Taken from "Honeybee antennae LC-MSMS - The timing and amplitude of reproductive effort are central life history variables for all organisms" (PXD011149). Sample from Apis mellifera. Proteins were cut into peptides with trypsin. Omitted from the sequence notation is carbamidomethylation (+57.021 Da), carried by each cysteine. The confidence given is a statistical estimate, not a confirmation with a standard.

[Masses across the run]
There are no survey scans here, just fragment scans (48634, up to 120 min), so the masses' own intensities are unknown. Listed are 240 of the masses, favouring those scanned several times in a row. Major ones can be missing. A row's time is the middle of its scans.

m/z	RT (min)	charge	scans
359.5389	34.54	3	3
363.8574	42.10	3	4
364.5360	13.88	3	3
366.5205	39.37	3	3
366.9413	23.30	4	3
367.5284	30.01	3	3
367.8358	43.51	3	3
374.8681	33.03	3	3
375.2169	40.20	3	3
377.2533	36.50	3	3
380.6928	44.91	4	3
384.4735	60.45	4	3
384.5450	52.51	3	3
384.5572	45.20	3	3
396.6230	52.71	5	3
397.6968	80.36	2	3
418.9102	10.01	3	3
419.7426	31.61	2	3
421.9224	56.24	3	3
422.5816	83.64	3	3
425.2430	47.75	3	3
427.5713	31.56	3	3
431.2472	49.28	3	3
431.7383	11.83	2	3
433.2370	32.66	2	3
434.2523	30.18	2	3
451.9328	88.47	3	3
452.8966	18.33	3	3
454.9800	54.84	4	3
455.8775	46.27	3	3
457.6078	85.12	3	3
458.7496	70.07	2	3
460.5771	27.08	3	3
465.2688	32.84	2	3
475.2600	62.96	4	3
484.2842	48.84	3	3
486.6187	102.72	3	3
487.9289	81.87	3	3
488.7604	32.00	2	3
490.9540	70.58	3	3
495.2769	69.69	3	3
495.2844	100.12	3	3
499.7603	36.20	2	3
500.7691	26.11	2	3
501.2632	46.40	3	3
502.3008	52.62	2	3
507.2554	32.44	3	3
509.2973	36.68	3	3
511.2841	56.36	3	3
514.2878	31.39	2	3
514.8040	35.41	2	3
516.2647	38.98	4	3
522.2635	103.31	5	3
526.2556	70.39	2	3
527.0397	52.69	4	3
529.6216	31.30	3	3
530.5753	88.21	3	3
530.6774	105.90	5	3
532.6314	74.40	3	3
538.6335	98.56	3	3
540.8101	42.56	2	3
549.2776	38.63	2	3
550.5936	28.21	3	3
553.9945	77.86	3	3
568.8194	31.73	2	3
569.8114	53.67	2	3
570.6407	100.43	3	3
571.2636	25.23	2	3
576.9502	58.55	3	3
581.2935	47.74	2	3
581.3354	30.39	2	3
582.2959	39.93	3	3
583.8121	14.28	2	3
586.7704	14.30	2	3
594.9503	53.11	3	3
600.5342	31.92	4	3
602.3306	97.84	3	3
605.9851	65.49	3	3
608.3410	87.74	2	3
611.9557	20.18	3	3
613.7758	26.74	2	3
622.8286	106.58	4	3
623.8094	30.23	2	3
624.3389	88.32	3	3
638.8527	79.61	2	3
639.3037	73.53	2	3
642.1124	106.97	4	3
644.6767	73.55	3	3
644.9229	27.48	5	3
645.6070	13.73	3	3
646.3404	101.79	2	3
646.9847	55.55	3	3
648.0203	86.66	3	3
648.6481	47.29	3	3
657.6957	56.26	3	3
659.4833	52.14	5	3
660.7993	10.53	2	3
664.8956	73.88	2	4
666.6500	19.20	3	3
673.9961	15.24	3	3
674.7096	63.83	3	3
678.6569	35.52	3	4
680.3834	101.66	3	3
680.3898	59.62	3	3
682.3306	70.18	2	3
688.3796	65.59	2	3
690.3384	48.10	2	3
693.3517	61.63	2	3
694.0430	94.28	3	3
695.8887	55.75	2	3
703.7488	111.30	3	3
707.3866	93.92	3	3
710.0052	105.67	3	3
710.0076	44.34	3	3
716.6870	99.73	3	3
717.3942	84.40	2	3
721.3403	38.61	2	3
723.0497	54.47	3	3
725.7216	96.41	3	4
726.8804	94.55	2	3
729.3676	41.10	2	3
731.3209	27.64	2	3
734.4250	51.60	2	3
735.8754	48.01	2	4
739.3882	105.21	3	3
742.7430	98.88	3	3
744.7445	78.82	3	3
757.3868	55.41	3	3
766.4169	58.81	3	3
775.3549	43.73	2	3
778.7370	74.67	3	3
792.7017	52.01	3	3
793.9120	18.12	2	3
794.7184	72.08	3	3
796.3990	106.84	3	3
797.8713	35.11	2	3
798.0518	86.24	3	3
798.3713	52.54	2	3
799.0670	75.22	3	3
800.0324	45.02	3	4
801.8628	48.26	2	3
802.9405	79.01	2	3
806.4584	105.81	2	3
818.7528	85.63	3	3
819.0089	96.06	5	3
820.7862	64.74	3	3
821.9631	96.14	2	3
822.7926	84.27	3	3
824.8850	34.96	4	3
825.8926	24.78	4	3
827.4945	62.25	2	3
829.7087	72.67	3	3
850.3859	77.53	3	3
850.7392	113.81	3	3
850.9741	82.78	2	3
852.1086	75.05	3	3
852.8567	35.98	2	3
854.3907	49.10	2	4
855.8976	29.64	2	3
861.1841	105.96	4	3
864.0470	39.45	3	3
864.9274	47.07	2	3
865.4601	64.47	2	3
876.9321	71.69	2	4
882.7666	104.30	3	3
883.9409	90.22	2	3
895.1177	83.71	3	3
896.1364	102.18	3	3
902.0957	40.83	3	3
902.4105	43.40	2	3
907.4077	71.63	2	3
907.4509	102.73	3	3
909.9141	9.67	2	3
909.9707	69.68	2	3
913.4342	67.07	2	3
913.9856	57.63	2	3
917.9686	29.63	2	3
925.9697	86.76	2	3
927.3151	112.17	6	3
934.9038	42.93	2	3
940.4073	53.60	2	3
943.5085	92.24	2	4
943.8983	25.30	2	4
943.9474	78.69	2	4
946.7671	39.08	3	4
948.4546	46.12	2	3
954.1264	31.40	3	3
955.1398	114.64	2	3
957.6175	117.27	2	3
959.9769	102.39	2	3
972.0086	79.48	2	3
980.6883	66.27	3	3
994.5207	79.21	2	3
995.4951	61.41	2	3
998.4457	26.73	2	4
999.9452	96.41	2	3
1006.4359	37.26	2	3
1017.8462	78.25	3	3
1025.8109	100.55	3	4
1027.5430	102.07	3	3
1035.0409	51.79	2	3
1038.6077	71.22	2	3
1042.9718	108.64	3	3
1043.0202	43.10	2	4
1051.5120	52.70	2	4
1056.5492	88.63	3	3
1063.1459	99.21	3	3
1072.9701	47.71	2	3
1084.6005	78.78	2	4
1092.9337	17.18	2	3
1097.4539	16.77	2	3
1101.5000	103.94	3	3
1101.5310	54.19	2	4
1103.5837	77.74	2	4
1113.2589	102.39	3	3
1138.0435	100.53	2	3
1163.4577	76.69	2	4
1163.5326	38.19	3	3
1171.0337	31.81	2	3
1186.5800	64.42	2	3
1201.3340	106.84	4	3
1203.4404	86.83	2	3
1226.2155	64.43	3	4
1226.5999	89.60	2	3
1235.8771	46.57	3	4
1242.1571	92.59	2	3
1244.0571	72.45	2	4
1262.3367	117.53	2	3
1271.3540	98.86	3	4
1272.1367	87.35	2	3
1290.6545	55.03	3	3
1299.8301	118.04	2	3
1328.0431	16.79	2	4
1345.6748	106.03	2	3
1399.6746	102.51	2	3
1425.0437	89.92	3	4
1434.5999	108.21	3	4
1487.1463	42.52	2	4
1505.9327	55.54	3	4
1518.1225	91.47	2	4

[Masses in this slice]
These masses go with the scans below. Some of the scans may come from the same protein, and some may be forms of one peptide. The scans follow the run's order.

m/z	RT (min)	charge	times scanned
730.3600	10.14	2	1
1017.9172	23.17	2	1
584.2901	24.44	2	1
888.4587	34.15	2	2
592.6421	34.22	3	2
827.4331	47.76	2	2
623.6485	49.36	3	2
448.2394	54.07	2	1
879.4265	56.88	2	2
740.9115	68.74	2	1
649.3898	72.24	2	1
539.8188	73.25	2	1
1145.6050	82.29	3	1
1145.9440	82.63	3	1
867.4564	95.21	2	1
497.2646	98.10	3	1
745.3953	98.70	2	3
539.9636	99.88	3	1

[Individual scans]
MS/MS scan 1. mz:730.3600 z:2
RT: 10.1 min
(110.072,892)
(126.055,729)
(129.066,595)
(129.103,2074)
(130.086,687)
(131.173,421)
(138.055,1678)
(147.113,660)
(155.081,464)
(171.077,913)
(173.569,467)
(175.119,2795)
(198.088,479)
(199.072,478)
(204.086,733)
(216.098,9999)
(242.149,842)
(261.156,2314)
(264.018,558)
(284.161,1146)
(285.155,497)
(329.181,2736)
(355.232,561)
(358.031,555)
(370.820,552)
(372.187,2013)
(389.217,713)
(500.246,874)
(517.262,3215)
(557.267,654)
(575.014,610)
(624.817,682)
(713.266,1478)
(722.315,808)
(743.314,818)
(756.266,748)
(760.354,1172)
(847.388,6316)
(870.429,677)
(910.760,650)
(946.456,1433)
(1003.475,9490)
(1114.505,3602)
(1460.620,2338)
Proposed peptides:
* TNLQGVSNEQQGGK: almost certain
Matched peaks: 147.113 (y1), 261.156 (y3), 389.217 (y4), 760.354 (y7), 847.388 (y8), 946.456 (y9), 1003.475 (y10), 216.098 (b2), 329.181 (b3), 129.103 (y1-H2O), 130.086 (y1-NH3), 372.187 (y4-NH3), 500.246 (y5-NH3), 1114.505 (y11-NH3), 557.267 (y11-H2O^2+), 198.088 (b2-H2O), 199.072 (b2-NH3), 242.149 (internal LQ), 285.155 (internal QGV)

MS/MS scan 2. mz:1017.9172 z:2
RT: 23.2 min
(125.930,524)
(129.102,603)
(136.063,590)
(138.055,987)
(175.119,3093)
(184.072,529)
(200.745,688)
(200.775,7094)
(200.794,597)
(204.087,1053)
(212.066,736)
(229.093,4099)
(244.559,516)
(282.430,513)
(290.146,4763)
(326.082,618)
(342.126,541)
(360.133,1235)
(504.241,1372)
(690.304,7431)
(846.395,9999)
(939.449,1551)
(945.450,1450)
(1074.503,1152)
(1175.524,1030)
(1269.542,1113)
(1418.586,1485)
Proposed peptides:
* NNMQENDDEVGVGEVDDR: almost certain
Matched peaks: 175.119 (y1), 290.146 (y2), 504.241 (y4), 690.304 (y6), 846.395 (y8), 1074.503 (y10), 229.093 (b2), 360.133 (b3), 212.066 (b2-NH3), 342.126 (b3-H2O)

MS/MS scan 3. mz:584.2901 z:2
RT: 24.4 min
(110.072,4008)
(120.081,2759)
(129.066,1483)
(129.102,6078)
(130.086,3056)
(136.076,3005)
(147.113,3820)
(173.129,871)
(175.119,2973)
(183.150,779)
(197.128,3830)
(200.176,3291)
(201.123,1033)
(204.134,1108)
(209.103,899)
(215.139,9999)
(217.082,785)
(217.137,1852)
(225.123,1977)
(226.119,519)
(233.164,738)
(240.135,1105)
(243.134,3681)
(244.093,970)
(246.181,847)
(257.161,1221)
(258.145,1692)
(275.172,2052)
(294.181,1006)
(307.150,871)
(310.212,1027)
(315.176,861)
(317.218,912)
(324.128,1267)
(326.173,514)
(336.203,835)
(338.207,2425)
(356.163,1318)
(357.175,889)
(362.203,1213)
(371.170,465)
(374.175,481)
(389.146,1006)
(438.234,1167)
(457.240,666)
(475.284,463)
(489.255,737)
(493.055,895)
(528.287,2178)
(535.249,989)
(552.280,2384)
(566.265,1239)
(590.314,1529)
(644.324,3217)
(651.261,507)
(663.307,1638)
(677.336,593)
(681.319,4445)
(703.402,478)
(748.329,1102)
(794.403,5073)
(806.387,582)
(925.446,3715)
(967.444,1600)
Proposed peptides:
* EIMLENYQK: almost certain
Matched peaks: 147.113 (y1), 275.172 (y2), 438.234 (y3), 552.280 (y4), 681.319 (y5), 794.403 (y6), 925.446 (y7), 243.134 (b2), 374.175 (b3), 129.102 (y1-H2O), 130.086 (y1-NH3), 257.161 (y2-H2O), 258.145 (y2-NH3), 535.249 (y4-NH3), 663.307 (y5-H2O), 225.123 (b2-H2O), 356.163 (b3-H2O), 215.139 (a2), 244.093 (internal EN), 357.175 (internal LEN), 136.076 (imm Y)

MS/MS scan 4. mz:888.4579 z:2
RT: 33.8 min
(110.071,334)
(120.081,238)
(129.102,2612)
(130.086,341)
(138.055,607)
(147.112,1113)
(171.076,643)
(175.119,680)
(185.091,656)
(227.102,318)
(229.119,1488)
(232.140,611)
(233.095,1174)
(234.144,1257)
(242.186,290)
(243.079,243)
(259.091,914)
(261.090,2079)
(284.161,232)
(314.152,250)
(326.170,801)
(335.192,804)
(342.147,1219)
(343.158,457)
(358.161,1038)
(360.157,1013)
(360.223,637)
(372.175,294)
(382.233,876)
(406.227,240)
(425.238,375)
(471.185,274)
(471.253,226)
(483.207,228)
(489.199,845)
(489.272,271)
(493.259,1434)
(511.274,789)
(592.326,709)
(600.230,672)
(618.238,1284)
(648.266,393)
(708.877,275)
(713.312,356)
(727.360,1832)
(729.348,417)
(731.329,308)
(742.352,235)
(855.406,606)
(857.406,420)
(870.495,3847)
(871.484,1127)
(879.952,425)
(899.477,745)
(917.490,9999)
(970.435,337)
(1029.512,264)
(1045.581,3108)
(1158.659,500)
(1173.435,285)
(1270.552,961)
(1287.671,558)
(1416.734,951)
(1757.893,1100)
Proposed peptides:
* EMVEELKPEVVSATSK: almost certain
Matched peaks: 147.112 (y1), 234.144 (y2), 335.192 (y3), 406.227 (y4), 493.259 (y5), 592.326 (y6), 917.490 (y9), 1045.581 (y10), 1158.659 (y11), 1416.734 (y13), 708.877 (y13^2+), 261.090 (b2), 360.157 (b3), 489.199 (b4), 618.238 (b5), 731.329 (b6), 129.102 (y1-H2O), 130.086 (y1-NH3), 899.477 (y9-H2O), 243.079 (b2-H2O), 342.147 (b3-H2O), 471.185 (b4-H2O), 600.230 (b5-H2O), 713.312 (b6-H2O), 233.095 (a2), 879.952 (precursor-NH3^2+), 227.102 (internal PE), 229.119 (internal VE), 242.186 (internal LK), 259.091 (internal EE), 326.170 (internal PEV), 358.161 (internal VEE), 372.175 (internal EEL), 425.238 (internal PEVV)

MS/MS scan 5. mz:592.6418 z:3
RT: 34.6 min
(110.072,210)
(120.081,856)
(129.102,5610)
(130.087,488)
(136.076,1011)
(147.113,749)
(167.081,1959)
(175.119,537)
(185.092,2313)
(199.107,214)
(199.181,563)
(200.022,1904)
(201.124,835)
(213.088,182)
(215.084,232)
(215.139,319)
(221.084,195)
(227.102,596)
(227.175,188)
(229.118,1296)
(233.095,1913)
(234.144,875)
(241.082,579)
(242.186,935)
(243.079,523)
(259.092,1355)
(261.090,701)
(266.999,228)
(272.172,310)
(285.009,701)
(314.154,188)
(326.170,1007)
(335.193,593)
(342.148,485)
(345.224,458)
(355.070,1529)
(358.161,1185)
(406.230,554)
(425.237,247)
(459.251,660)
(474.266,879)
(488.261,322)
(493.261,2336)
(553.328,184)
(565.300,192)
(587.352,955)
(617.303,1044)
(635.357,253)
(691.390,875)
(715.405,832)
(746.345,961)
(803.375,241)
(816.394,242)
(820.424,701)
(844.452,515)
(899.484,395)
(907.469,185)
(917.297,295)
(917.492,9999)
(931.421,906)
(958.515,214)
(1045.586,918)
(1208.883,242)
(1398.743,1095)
The same neutral mass as scan 4, at another charge. The peaks in common include scan 4's b2, y1, y2, y3, y4, y5, y9 and y10.
Proposed peptides:
* EMVEELKPEVVSATSK: almost certain
Matched peaks: 147.113 (y1), 234.144 (y2), 335.193 (y3), 406.230 (y4), 493.261 (y5), 691.390 (y7), 917.492 (y9), 459.251 (y9^2+), 1045.586 (y10), 261.090 (b2), 129.102 (y1-H2O), 130.087 (y1-NH3), 899.484 (y9-H2O), 635.357 (y12-H2O^2+), 1398.743 (y13-H2O), 243.079 (b2-H2O), 342.148 (b3-H2O), 233.095 (a2), 326.170 (internal PEV), 358.161 (internal VEE), 425.237 (internal PEVV)

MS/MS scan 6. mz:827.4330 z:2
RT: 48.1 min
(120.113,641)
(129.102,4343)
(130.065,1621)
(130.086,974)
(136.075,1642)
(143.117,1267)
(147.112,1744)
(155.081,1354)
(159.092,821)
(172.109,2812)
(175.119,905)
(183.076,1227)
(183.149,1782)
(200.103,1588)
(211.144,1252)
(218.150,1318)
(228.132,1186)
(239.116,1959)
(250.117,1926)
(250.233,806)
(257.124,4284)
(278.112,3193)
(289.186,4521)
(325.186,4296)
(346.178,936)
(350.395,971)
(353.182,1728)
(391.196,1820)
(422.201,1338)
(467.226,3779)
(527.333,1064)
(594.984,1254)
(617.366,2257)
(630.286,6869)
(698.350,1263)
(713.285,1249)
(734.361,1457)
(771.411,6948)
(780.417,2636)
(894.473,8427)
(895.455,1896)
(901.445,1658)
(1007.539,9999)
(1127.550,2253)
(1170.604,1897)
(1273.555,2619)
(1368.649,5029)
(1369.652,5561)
Proposed peptides:
* QAGLNYINYSQIAAK: almost certain
Matched peaks: 147.112 (y1), 218.150 (y2), 289.186 (y3), 617.366 (y6), 780.417 (y7), 894.473 (y8), 1007.539 (y9), 1170.604 (y10), 200.103 (b2), 257.124 (b3), 129.102 (y1-H2O), 130.086 (y1-NH3), 183.076 (b2-NH3), 239.116 (b3-H2O), 353.182 (b4-NH3), 467.226 (b5-NH3), 630.286 (b6-NH3), 172.109 (a2), 228.132 (internal LN), 250.117 (internal NY-CO), 278.112 (internal NY), 391.196 (internal LNY), 136.075 (imm Y)

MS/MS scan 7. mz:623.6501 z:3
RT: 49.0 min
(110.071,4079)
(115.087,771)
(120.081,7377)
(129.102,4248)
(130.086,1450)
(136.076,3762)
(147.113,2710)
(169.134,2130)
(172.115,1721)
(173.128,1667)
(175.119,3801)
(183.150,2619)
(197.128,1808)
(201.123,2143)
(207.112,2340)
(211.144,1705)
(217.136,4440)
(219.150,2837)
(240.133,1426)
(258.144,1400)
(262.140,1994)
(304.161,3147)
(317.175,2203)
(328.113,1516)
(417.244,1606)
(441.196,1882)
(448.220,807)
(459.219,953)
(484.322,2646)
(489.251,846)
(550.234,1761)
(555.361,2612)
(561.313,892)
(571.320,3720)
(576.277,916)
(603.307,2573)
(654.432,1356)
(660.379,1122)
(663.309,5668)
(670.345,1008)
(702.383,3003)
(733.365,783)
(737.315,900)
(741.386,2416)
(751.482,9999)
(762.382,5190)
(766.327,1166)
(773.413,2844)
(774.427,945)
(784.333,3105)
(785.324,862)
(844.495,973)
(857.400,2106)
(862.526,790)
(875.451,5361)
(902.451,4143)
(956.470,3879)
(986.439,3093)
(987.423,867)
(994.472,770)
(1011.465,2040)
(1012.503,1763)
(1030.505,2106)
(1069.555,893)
Proposed peptides:
* FSPNHSNPIIVSAGWDK: almost certain
Matched peaks: 147.113 (y1), 262.140 (y2), 448.220 (y3), 576.277 (y5), 663.309 (y6), 762.382 (y7), 875.451 (y8), 784.333 (b7), 441.196 (b8^2+), 994.472 (b9), 129.102 (y1-H2O), 130.086 (y1-NH3), 766.327 (b7-H2O), 207.112 (a2), 304.161 (a3), 240.133 (internal VSA-H2O), 258.144 (internal VSA), 550.234 (internal PNHSN), 110.071 (imm H), 120.081 (imm F)

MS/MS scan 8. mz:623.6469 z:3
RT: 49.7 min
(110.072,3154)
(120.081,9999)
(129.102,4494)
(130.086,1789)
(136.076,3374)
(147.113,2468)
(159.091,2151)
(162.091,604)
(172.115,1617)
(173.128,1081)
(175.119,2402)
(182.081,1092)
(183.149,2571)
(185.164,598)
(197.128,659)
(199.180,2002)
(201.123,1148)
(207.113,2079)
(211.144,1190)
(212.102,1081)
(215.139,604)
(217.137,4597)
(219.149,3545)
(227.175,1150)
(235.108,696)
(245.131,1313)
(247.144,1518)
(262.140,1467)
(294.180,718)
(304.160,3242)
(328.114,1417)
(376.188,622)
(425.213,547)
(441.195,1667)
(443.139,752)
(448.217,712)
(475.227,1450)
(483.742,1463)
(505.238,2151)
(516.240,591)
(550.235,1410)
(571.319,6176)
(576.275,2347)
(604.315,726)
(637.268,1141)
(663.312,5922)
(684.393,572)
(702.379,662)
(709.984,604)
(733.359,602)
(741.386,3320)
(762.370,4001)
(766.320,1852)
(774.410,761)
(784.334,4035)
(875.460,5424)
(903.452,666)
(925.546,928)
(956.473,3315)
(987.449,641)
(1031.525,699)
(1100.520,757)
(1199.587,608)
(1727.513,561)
The same precursor as scan 7. Shared peaks include scan 7's b8^2+, y1, y2, y3, y5, y6, y7 and y8.
Proposed peptides:
* FSPNHSNPIIVSAGWDK: almost certain
Matched peaks: 147.113 (y1), 262.140 (y2), 448.217 (y3), 505.238 (y4), 576.275 (y5), 663.312 (y6), 762.370 (y7), 875.460 (y8), 235.108 (b2), 784.334 (b7), 441.195 (b8^2+), 129.102 (y1-H2O), 130.086 (y1-NH3), 766.320 (b7-H2O), 207.113 (a2), 304.160 (a3), 183.149 (internal PI-CO), 199.180 (internal II-CO), 211.144 (internal PI), 212.102 (internal PN), 227.175 (internal II), 550.235 (internal PNHSN), 110.072 (imm H), 120.081 (imm F), 159.091 (imm W)

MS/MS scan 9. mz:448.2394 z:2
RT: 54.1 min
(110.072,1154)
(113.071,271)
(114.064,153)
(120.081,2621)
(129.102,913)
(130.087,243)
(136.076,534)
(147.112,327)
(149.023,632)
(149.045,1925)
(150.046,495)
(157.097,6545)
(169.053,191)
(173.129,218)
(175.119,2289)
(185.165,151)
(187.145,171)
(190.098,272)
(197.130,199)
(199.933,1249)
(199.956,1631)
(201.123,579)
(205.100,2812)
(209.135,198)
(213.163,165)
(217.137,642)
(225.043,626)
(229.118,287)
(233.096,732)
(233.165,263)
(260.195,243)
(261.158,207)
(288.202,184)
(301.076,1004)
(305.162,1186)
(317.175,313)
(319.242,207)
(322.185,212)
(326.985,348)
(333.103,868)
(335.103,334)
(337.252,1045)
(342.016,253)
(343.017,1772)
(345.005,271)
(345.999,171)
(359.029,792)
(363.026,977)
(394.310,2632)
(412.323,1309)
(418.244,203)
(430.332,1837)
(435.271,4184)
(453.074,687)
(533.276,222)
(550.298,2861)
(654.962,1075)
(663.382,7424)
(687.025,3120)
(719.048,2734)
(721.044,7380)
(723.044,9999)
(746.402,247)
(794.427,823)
Proposed peptides:
* TMIDIFR: almost certain
Matched peaks: 175.119 (y1), 322.185 (y2), 435.271 (y3), 550.298 (y4), 663.382 (y5), 794.427 (y6), 233.096 (b2), 305.162 (y2-NH3), 418.244 (y3-NH3), 533.276 (y4-NH3), 205.100 (a2), 120.081 (imm F)

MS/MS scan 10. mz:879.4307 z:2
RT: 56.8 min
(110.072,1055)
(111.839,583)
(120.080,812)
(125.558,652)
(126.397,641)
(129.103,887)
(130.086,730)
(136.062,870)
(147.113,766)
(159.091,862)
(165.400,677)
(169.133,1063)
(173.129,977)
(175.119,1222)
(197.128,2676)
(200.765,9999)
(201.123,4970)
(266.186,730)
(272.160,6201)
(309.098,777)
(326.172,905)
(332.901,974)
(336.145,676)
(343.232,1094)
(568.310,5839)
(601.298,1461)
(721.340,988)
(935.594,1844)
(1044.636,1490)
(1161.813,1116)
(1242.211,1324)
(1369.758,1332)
Proposed peptides: no confident match

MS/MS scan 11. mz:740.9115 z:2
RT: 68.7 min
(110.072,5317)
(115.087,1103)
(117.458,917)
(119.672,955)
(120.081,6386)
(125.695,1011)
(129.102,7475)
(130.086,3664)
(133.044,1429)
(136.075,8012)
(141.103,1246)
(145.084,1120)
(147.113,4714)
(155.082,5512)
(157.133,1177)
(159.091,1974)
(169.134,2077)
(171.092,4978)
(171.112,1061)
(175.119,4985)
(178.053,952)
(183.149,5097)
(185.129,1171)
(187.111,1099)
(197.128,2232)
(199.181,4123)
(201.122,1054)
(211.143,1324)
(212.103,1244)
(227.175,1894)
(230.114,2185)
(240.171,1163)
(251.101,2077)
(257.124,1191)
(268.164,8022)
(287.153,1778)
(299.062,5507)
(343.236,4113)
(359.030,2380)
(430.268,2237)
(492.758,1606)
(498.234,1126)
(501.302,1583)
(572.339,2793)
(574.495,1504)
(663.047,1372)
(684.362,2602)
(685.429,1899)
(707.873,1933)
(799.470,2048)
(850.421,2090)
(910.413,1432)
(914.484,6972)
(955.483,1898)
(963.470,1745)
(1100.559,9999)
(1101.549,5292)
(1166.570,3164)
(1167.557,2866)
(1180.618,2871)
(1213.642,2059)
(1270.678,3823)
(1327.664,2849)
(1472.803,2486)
Proposed peptides:
* LPGLWDNIAASPVK: almost certain
Matched peaks: 147.113 (y1), 343.236 (y3), 430.268 (y4), 501.302 (y5), 572.339 (y6), 685.429 (y7), 799.470 (y8), 914.484 (y9), 1100.559 (y10), 1213.642 (y11), 1270.678 (y12), 684.362 (y13^2+), 211.143 (b2), 268.164 (b3), 129.102 (y1-H2O), 130.086 (y1-NH3), 183.149 (a2), 240.171 (a3), 212.103 (internal AAS-H2O), 230.114 (internal AAS), 159.091 (imm W)

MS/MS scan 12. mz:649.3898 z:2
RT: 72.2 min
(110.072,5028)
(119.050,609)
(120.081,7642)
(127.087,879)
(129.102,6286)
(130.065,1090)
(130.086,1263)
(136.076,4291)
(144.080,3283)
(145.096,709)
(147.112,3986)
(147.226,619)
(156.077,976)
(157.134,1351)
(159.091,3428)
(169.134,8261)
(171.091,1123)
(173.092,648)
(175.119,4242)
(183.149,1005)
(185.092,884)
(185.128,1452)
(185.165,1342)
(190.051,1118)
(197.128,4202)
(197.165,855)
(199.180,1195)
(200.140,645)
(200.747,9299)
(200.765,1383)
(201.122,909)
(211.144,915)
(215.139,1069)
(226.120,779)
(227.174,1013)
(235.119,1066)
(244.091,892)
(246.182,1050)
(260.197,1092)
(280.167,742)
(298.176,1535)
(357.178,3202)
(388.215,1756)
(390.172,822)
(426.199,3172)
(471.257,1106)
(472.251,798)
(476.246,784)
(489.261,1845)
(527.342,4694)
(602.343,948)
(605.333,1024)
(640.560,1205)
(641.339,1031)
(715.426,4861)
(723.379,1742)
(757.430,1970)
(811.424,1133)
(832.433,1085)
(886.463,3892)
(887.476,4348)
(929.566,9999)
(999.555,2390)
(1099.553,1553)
Proposed peptides:
* ATPVTLLLQDVK: almost certain
Matched peaks: 147.112 (y1), 246.182 (y2), 489.261 (y4), 602.343 (y5), 715.426 (y6), 929.566 (y8), 173.092 (b2), 129.102 (y1-H2O), 130.086 (y1-NH3), 471.257 (y4-H2O), 145.096 (a2)

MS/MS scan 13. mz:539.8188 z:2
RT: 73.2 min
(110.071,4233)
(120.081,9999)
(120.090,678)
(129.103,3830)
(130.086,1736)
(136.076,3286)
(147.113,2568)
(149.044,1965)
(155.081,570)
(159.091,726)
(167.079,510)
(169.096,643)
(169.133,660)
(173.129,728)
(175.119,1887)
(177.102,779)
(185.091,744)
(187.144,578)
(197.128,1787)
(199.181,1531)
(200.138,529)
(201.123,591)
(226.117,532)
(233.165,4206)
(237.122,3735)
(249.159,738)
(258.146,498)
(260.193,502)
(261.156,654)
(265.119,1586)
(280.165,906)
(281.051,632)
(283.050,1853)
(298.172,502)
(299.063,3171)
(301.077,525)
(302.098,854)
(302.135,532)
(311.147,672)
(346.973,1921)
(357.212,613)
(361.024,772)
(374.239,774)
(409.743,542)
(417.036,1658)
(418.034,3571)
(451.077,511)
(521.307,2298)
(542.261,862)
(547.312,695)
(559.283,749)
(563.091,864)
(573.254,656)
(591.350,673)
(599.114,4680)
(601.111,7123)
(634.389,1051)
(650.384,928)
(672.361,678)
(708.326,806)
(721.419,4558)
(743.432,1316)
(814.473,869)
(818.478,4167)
Proposed peptides:
* FLPSLFNIK: almost certain
Matched peaks: 147.113 (y1), 260.193 (y2), 374.239 (y3), 521.307 (y4), 634.389 (y5), 721.419 (y6), 818.478 (y7), 409.743 (y7^2+), 261.156 (b2), 129.103 (y1-H2O), 130.086 (y1-NH3), 357.212 (y3-NH3), 233.165 (a2), 559.283 (internal PSLFN), 120.081 (imm F)

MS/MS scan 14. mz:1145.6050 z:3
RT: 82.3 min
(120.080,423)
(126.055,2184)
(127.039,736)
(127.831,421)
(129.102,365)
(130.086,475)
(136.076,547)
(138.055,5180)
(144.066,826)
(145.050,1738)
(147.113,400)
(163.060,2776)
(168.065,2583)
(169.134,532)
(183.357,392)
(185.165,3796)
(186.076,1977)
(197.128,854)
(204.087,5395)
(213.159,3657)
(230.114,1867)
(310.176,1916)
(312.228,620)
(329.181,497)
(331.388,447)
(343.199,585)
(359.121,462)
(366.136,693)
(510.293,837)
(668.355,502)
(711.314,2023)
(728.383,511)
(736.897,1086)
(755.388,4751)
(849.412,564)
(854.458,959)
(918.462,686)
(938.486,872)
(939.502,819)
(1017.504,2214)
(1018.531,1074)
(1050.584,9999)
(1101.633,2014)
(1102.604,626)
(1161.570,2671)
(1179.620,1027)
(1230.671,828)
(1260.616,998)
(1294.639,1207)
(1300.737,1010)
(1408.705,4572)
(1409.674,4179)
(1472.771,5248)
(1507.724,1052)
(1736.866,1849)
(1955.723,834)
Proposed peptides:
* VIVGSPAHLGGLQAGDIITQVNDEPVVSSASIYK: highly likely
Matched peaks: 147.113 (y1), 310.176 (y2), 510.293 (y4), 668.355 (y6), 755.388 (y7), 854.458 (y8), 1050.584 (y10), 1179.620 (y11), 1294.639 (y12), 1408.705 (y13), 1736.866 (y16), 213.159 (b2), 312.228 (b3), 1101.633 (b12), 1300.737 (b14), 1472.771 (b16), 736.897 (b16^2+), 129.102 (y1-H2O), 130.086 (y1-NH3), 728.383 (b16-NH3^2+), 185.165 (a2), 169.134 (internal PV-CO), 197.128 (internal PV), 230.114 (internal TQ), 329.181 (internal TQV), 343.199 (internal ITQ), 359.121 (internal NDE), 136.076 (imm Y)

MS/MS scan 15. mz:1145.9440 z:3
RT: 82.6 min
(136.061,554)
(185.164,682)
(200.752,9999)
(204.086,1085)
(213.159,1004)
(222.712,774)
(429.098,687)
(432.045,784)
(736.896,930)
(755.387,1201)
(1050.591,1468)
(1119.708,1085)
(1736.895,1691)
Proposed peptides:
* VIVGSPAHLGGLQAGDIITQVNDEPVVSSASIYK via the M+1 peak: about even
Matched peaks: 755.387 (y7), 1050.591 (y10), 1736.895 (y16), 213.159 (b2), 736.896 (b16^2+), 185.164 (a2)

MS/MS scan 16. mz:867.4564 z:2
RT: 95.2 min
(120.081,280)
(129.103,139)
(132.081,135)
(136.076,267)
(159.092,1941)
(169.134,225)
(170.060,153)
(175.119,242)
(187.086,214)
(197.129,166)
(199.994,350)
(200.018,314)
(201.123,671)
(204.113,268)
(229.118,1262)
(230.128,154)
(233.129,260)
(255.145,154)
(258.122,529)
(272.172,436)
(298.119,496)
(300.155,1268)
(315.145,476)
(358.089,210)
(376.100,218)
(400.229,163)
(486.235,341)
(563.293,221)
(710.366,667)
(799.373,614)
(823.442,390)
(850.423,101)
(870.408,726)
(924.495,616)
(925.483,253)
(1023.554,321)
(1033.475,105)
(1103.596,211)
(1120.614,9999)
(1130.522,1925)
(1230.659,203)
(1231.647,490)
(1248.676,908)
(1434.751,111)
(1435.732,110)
Proposed peptides:
* DLAWQPVTLFYQPR: almost certain
Matched peaks: 175.119 (y1), 272.172 (y2), 400.229 (y3), 563.293 (y4), 710.366 (y5), 823.442 (y6), 924.495 (y7), 1023.554 (y8), 1120.614 (y9), 1248.676 (y10), 1434.751 (y11), 229.118 (b2), 300.155 (b3), 486.235 (b4), 255.145 (y2-NH3), 1103.596 (y9-NH3), 1230.659 (y10-H2O), 1231.647 (y10-NH3), 201.123 (a2), 169.134 (internal PV-CO), 197.129 (internal PV), 230.128 (internal AW-CO), 258.122 (internal AW), 315.145 (internal WQ), 120.081 (imm F), 136.076 (imm Y), 159.092 (imm W)

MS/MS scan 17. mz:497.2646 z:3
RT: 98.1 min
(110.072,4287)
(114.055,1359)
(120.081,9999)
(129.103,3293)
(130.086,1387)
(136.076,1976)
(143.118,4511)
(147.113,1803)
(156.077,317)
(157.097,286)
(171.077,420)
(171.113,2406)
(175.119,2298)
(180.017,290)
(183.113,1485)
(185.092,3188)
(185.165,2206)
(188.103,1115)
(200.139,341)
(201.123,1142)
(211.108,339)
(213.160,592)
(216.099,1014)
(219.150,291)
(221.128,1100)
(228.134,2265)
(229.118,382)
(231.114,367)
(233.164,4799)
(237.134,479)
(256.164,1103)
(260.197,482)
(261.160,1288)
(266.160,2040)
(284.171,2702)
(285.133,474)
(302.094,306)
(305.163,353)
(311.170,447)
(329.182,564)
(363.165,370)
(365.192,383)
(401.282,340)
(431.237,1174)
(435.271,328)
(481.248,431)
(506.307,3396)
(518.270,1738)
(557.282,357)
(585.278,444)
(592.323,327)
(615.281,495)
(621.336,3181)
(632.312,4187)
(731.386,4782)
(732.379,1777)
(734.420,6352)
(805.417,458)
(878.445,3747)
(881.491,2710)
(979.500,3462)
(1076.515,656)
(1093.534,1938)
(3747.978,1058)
Proposed peptides:
* (+42.01)-AAVLNTFVNSFHK: almost certain
Matched peaks: 147.113 (y1), 284.171 (y2), 431.237 (y3), 518.270 (y4), 632.312 (y5), 731.386 (y6), 878.445 (y7), 979.500 (y8), 1093.534 (y9), 114.055 (b1), 185.092 (b2), 129.103 (y1-H2O), 130.086 (y1-NH3), 266.160 (y2-H2O), 615.281 (y5-NH3), 481.248 (y8-H2O^2+), 1076.515 (y9-NH3), 157.097 (a2), 256.164 (a3), 143.118 (internal AV-CO), 171.113 (internal AV), 185.165 (internal VL-CO), 188.103 (internal NT-CO), 200.139 (internal LN-CO), 213.160 (internal VL), 216.099 (internal NT), 228.134 (internal LN), 285.133 (internal FH), 311.170 (internal LNT-H2O), 329.182 (internal LNT), 363.165 (internal NTF), 110.072 (imm H), 120.081 (imm F)

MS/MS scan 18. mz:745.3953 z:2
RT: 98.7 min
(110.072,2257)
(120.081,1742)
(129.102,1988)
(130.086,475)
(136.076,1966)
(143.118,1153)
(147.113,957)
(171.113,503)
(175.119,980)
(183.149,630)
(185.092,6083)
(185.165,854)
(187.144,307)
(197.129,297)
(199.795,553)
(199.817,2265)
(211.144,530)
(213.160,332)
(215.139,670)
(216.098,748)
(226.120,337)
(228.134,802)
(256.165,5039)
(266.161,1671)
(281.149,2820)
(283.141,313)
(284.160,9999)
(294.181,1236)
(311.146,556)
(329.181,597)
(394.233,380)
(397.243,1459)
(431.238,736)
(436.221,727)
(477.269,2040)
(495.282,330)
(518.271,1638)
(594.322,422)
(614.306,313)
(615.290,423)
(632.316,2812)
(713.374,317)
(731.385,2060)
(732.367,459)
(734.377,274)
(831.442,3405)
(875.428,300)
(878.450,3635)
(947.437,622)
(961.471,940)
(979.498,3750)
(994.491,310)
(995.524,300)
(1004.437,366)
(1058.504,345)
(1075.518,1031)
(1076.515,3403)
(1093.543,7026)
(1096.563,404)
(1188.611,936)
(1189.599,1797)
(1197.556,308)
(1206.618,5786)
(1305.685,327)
Same neutral mass as scan 17, in a different charge state. The peaks in common include scan 17's y1, y3, y4, y5, y6, y7, y8 and y9.
Proposed peptides:
* (+42.01)-AAVLNTFVNSFHK: almost certain
Matched peaks: 147.113 (y1), 431.238 (y3), 518.271 (y4), 632.316 (y5), 731.385 (y6), 878.450 (y7), 979.498 (y8), 1093.543 (y9), 1305.685 (y11), 185.092 (b2), 284.160 (b3), 397.243 (b4), 1206.618 (b11), 129.102 (y1-H2O), 130.086 (y1-NH3), 266.161 (y2-H2O), 614.306 (y5-H2O), 615.290 (y5-NH3), 713.374 (y6-H2O), 1076.515 (y9-NH3), 594.322 (b6-H2O), 1188.611 (b11-H2O), 1189.599 (b11-NH3), 256.165 (a3), 143.118 (internal AV-CO), 171.113 (internal AV), 185.165 (internal VL-CO), 213.160 (internal VL), 216.098 (internal NT), 228.134 (internal LN), 329.181 (internal LNT), 110.072 (imm H), 120.081 (imm F)

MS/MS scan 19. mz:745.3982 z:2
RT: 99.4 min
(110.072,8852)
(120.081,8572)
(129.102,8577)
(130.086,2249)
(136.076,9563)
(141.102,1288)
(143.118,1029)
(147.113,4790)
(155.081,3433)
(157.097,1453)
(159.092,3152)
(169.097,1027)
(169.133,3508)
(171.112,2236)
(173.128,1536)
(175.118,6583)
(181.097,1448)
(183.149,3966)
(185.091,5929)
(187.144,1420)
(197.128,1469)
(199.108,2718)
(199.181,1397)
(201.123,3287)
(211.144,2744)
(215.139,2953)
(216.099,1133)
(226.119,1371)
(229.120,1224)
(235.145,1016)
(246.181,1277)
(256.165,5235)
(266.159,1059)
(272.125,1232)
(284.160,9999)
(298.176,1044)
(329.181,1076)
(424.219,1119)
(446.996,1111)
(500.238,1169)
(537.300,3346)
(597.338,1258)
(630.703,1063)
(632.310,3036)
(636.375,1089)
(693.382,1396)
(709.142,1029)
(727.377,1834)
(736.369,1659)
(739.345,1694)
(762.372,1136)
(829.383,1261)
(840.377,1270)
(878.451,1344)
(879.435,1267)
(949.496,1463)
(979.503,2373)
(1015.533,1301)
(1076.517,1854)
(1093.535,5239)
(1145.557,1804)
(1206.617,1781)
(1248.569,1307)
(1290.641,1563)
The same precursor as scan 18. The peaks in common include scan 18's b2, b3, b11, y1, y5, y7, y8 and y9.
Proposed peptides:
* (+42.01)-AAVLNTFVNSFHK: highly likely
Matched peaks: 147.113 (y1), 632.310 (y5), 878.451 (y7), 979.503 (y8), 1093.535 (y9), 185.091 (b2), 284.160 (b3), 1206.617 (b11), 129.102 (y1-H2O), 130.086 (y1-NH3), 266.159 (y2-H2O), 1076.517 (y9-NH3), 157.097 (a2), 256.165 (a3), 329.181 (internal LNT), 110.072 (imm H), 120.081 (imm F)

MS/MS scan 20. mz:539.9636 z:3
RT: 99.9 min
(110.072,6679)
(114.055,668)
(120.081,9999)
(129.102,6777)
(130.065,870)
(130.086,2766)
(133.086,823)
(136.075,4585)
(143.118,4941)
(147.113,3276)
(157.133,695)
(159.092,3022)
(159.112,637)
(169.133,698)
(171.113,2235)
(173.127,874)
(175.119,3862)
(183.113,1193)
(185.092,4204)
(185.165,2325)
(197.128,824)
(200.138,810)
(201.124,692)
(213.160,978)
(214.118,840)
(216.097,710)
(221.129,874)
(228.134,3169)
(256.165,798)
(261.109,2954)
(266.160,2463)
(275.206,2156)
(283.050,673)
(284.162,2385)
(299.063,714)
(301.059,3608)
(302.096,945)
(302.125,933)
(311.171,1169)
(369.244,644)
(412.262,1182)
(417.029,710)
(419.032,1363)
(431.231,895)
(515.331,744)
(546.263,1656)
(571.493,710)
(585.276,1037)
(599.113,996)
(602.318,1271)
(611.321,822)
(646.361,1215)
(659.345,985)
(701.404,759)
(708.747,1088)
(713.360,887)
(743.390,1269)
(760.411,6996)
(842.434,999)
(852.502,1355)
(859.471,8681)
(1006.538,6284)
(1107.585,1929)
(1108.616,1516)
Against scan 19, this peptide measures about 128.09 Da heavier. The peaks in common include that scan's b2, b3 and y1. Moved by the same mass: that scan's y5 to 760.411 (y6 here), y7 to 1006.538 (y8 here), y8 to 1107.585 (y9 here).
Proposed peptides:
* (+42.01)-AAVLNTFVNSFHKK: almost certain
Matched peaks: 147.113 (y1), 275.206 (y2), 412.262 (y3), 646.361 (y5), 760.411 (y6), 859.471 (y7), 1006.538 (y8), 1107.585 (y9), 611.321 (y10^2+), 114.055 (b1), 185.092 (b2), 284.162 (b3), 129.102 (y1-H2O), 130.086 (y1-NH3), 743.390 (y6-NH3), 602.318 (y10-H2O^2+), 659.345 (y11-NH3^2+), 256.165 (a3), 143.118 (internal AV-CO), 171.113 (internal AV), 185.165 (internal VL-CO), 200.138 (internal LN-CO), 213.160 (internal VL), 214.118 (internal VN), 216.097 (internal NT), 228.134 (internal LN), 266.160 (internal HK), 110.072 (imm H), 120.081 (imm F)

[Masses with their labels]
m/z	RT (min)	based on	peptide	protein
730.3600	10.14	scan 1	TNLQGVSNEQQGGK	Ras-related protein Rab-14 (A0A7M7R8L8)
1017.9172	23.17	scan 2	NNMQENDDEVGVGEVDDR	Calpb
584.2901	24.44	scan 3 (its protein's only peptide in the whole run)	EIMLENYQK	5'-nucleotidase domain-containing protein 3 isoform X1 (A0A7M7H2K7) (rests on one peptide)
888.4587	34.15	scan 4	EMVEELKPEVVSATSK	Small ribosomal subunit protein RACK1 (A0A7M7R3D0)
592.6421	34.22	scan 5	EMVEELKPEVVSATSK	Small ribosomal subunit protein RACK1 (A0A7M7R3D0)
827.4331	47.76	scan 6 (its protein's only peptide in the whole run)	QAGLNYINYSQIAAK	Protein stunted isoform X1 (A0A7M7FZI1) (rests on one peptide)
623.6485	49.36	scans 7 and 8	FSPNHSNPIIVSAGWDK	Small ribosomal subunit protein RACK1 (A0A7M7R3D0)
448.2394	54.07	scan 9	TMIDIFR	Calpb
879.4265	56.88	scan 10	not assigned	-
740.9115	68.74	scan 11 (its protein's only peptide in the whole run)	LPGLWDNIAASPVK	Tyramine beta hydroxylase isoform X2 (A0A7M7L1E6) (rests on one peptide)
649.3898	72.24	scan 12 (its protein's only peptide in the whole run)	ATPVTLLLQDVK	116 kDa U5 small nuclear ribonucleoprotein component (A0A7M7R7N9) (rests on one peptide)
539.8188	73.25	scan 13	FLPSLFNIK	Calpb
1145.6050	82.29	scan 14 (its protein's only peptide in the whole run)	VIVGSPAHLGGLQAGDIITQVNDEPVVSSASIYK	Serine protease HTRA2, mitochondrial (A0A7M7TFY6) (rests on one peptide)
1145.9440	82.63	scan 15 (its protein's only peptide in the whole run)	VIVGSPAHLGGLQAGDIITQVNDEPVVSSASIYK via the M+1 peak (uncertain)	Serine protease HTRA2, mitochondrial (A0A7M7TFY6), if the peptide is right (rests on one peptide)
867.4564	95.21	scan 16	DLAWQPVTLFYQPR	Prostatic acid phosphatase isoform X1 (A0A7M7LRQ4)
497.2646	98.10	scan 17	(+42.01)-AAVLNTFVNSFHK	Probable Bax inhibitor 1 (A0A7M7R8E1)
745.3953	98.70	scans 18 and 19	(+42.01)-AAVLNTFVNSFHK	Probable Bax inhibitor 1 (A0A7M7R8E1)
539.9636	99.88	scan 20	(+42.01)-AAVLNTFVNSFHKK	Probable Bax inhibitor 1 (A0A7M7R8E1)

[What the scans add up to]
- Scans 2, 9 and 13: 3 peptides of Calpain-B isoform X4 (Calpb, A0A7M7MWM4). These scans cover residues 26-34, 525-542 and 751-757 of its 781 residues.
- Scans 4, 5, 7 and 8: 2 peptides of Small ribosomal subunit protein RACK1 (409450, A0A7M7R3D0). These scans cover residues 156-172 and 265-280 of its 317 residues.
- Scans 17, 18, 19 and 20: 2 peptides of Probable Bax inhibitor 1 (552282, A0A7M7R8E1). These scans cover residues 2-15 of its 236 residues.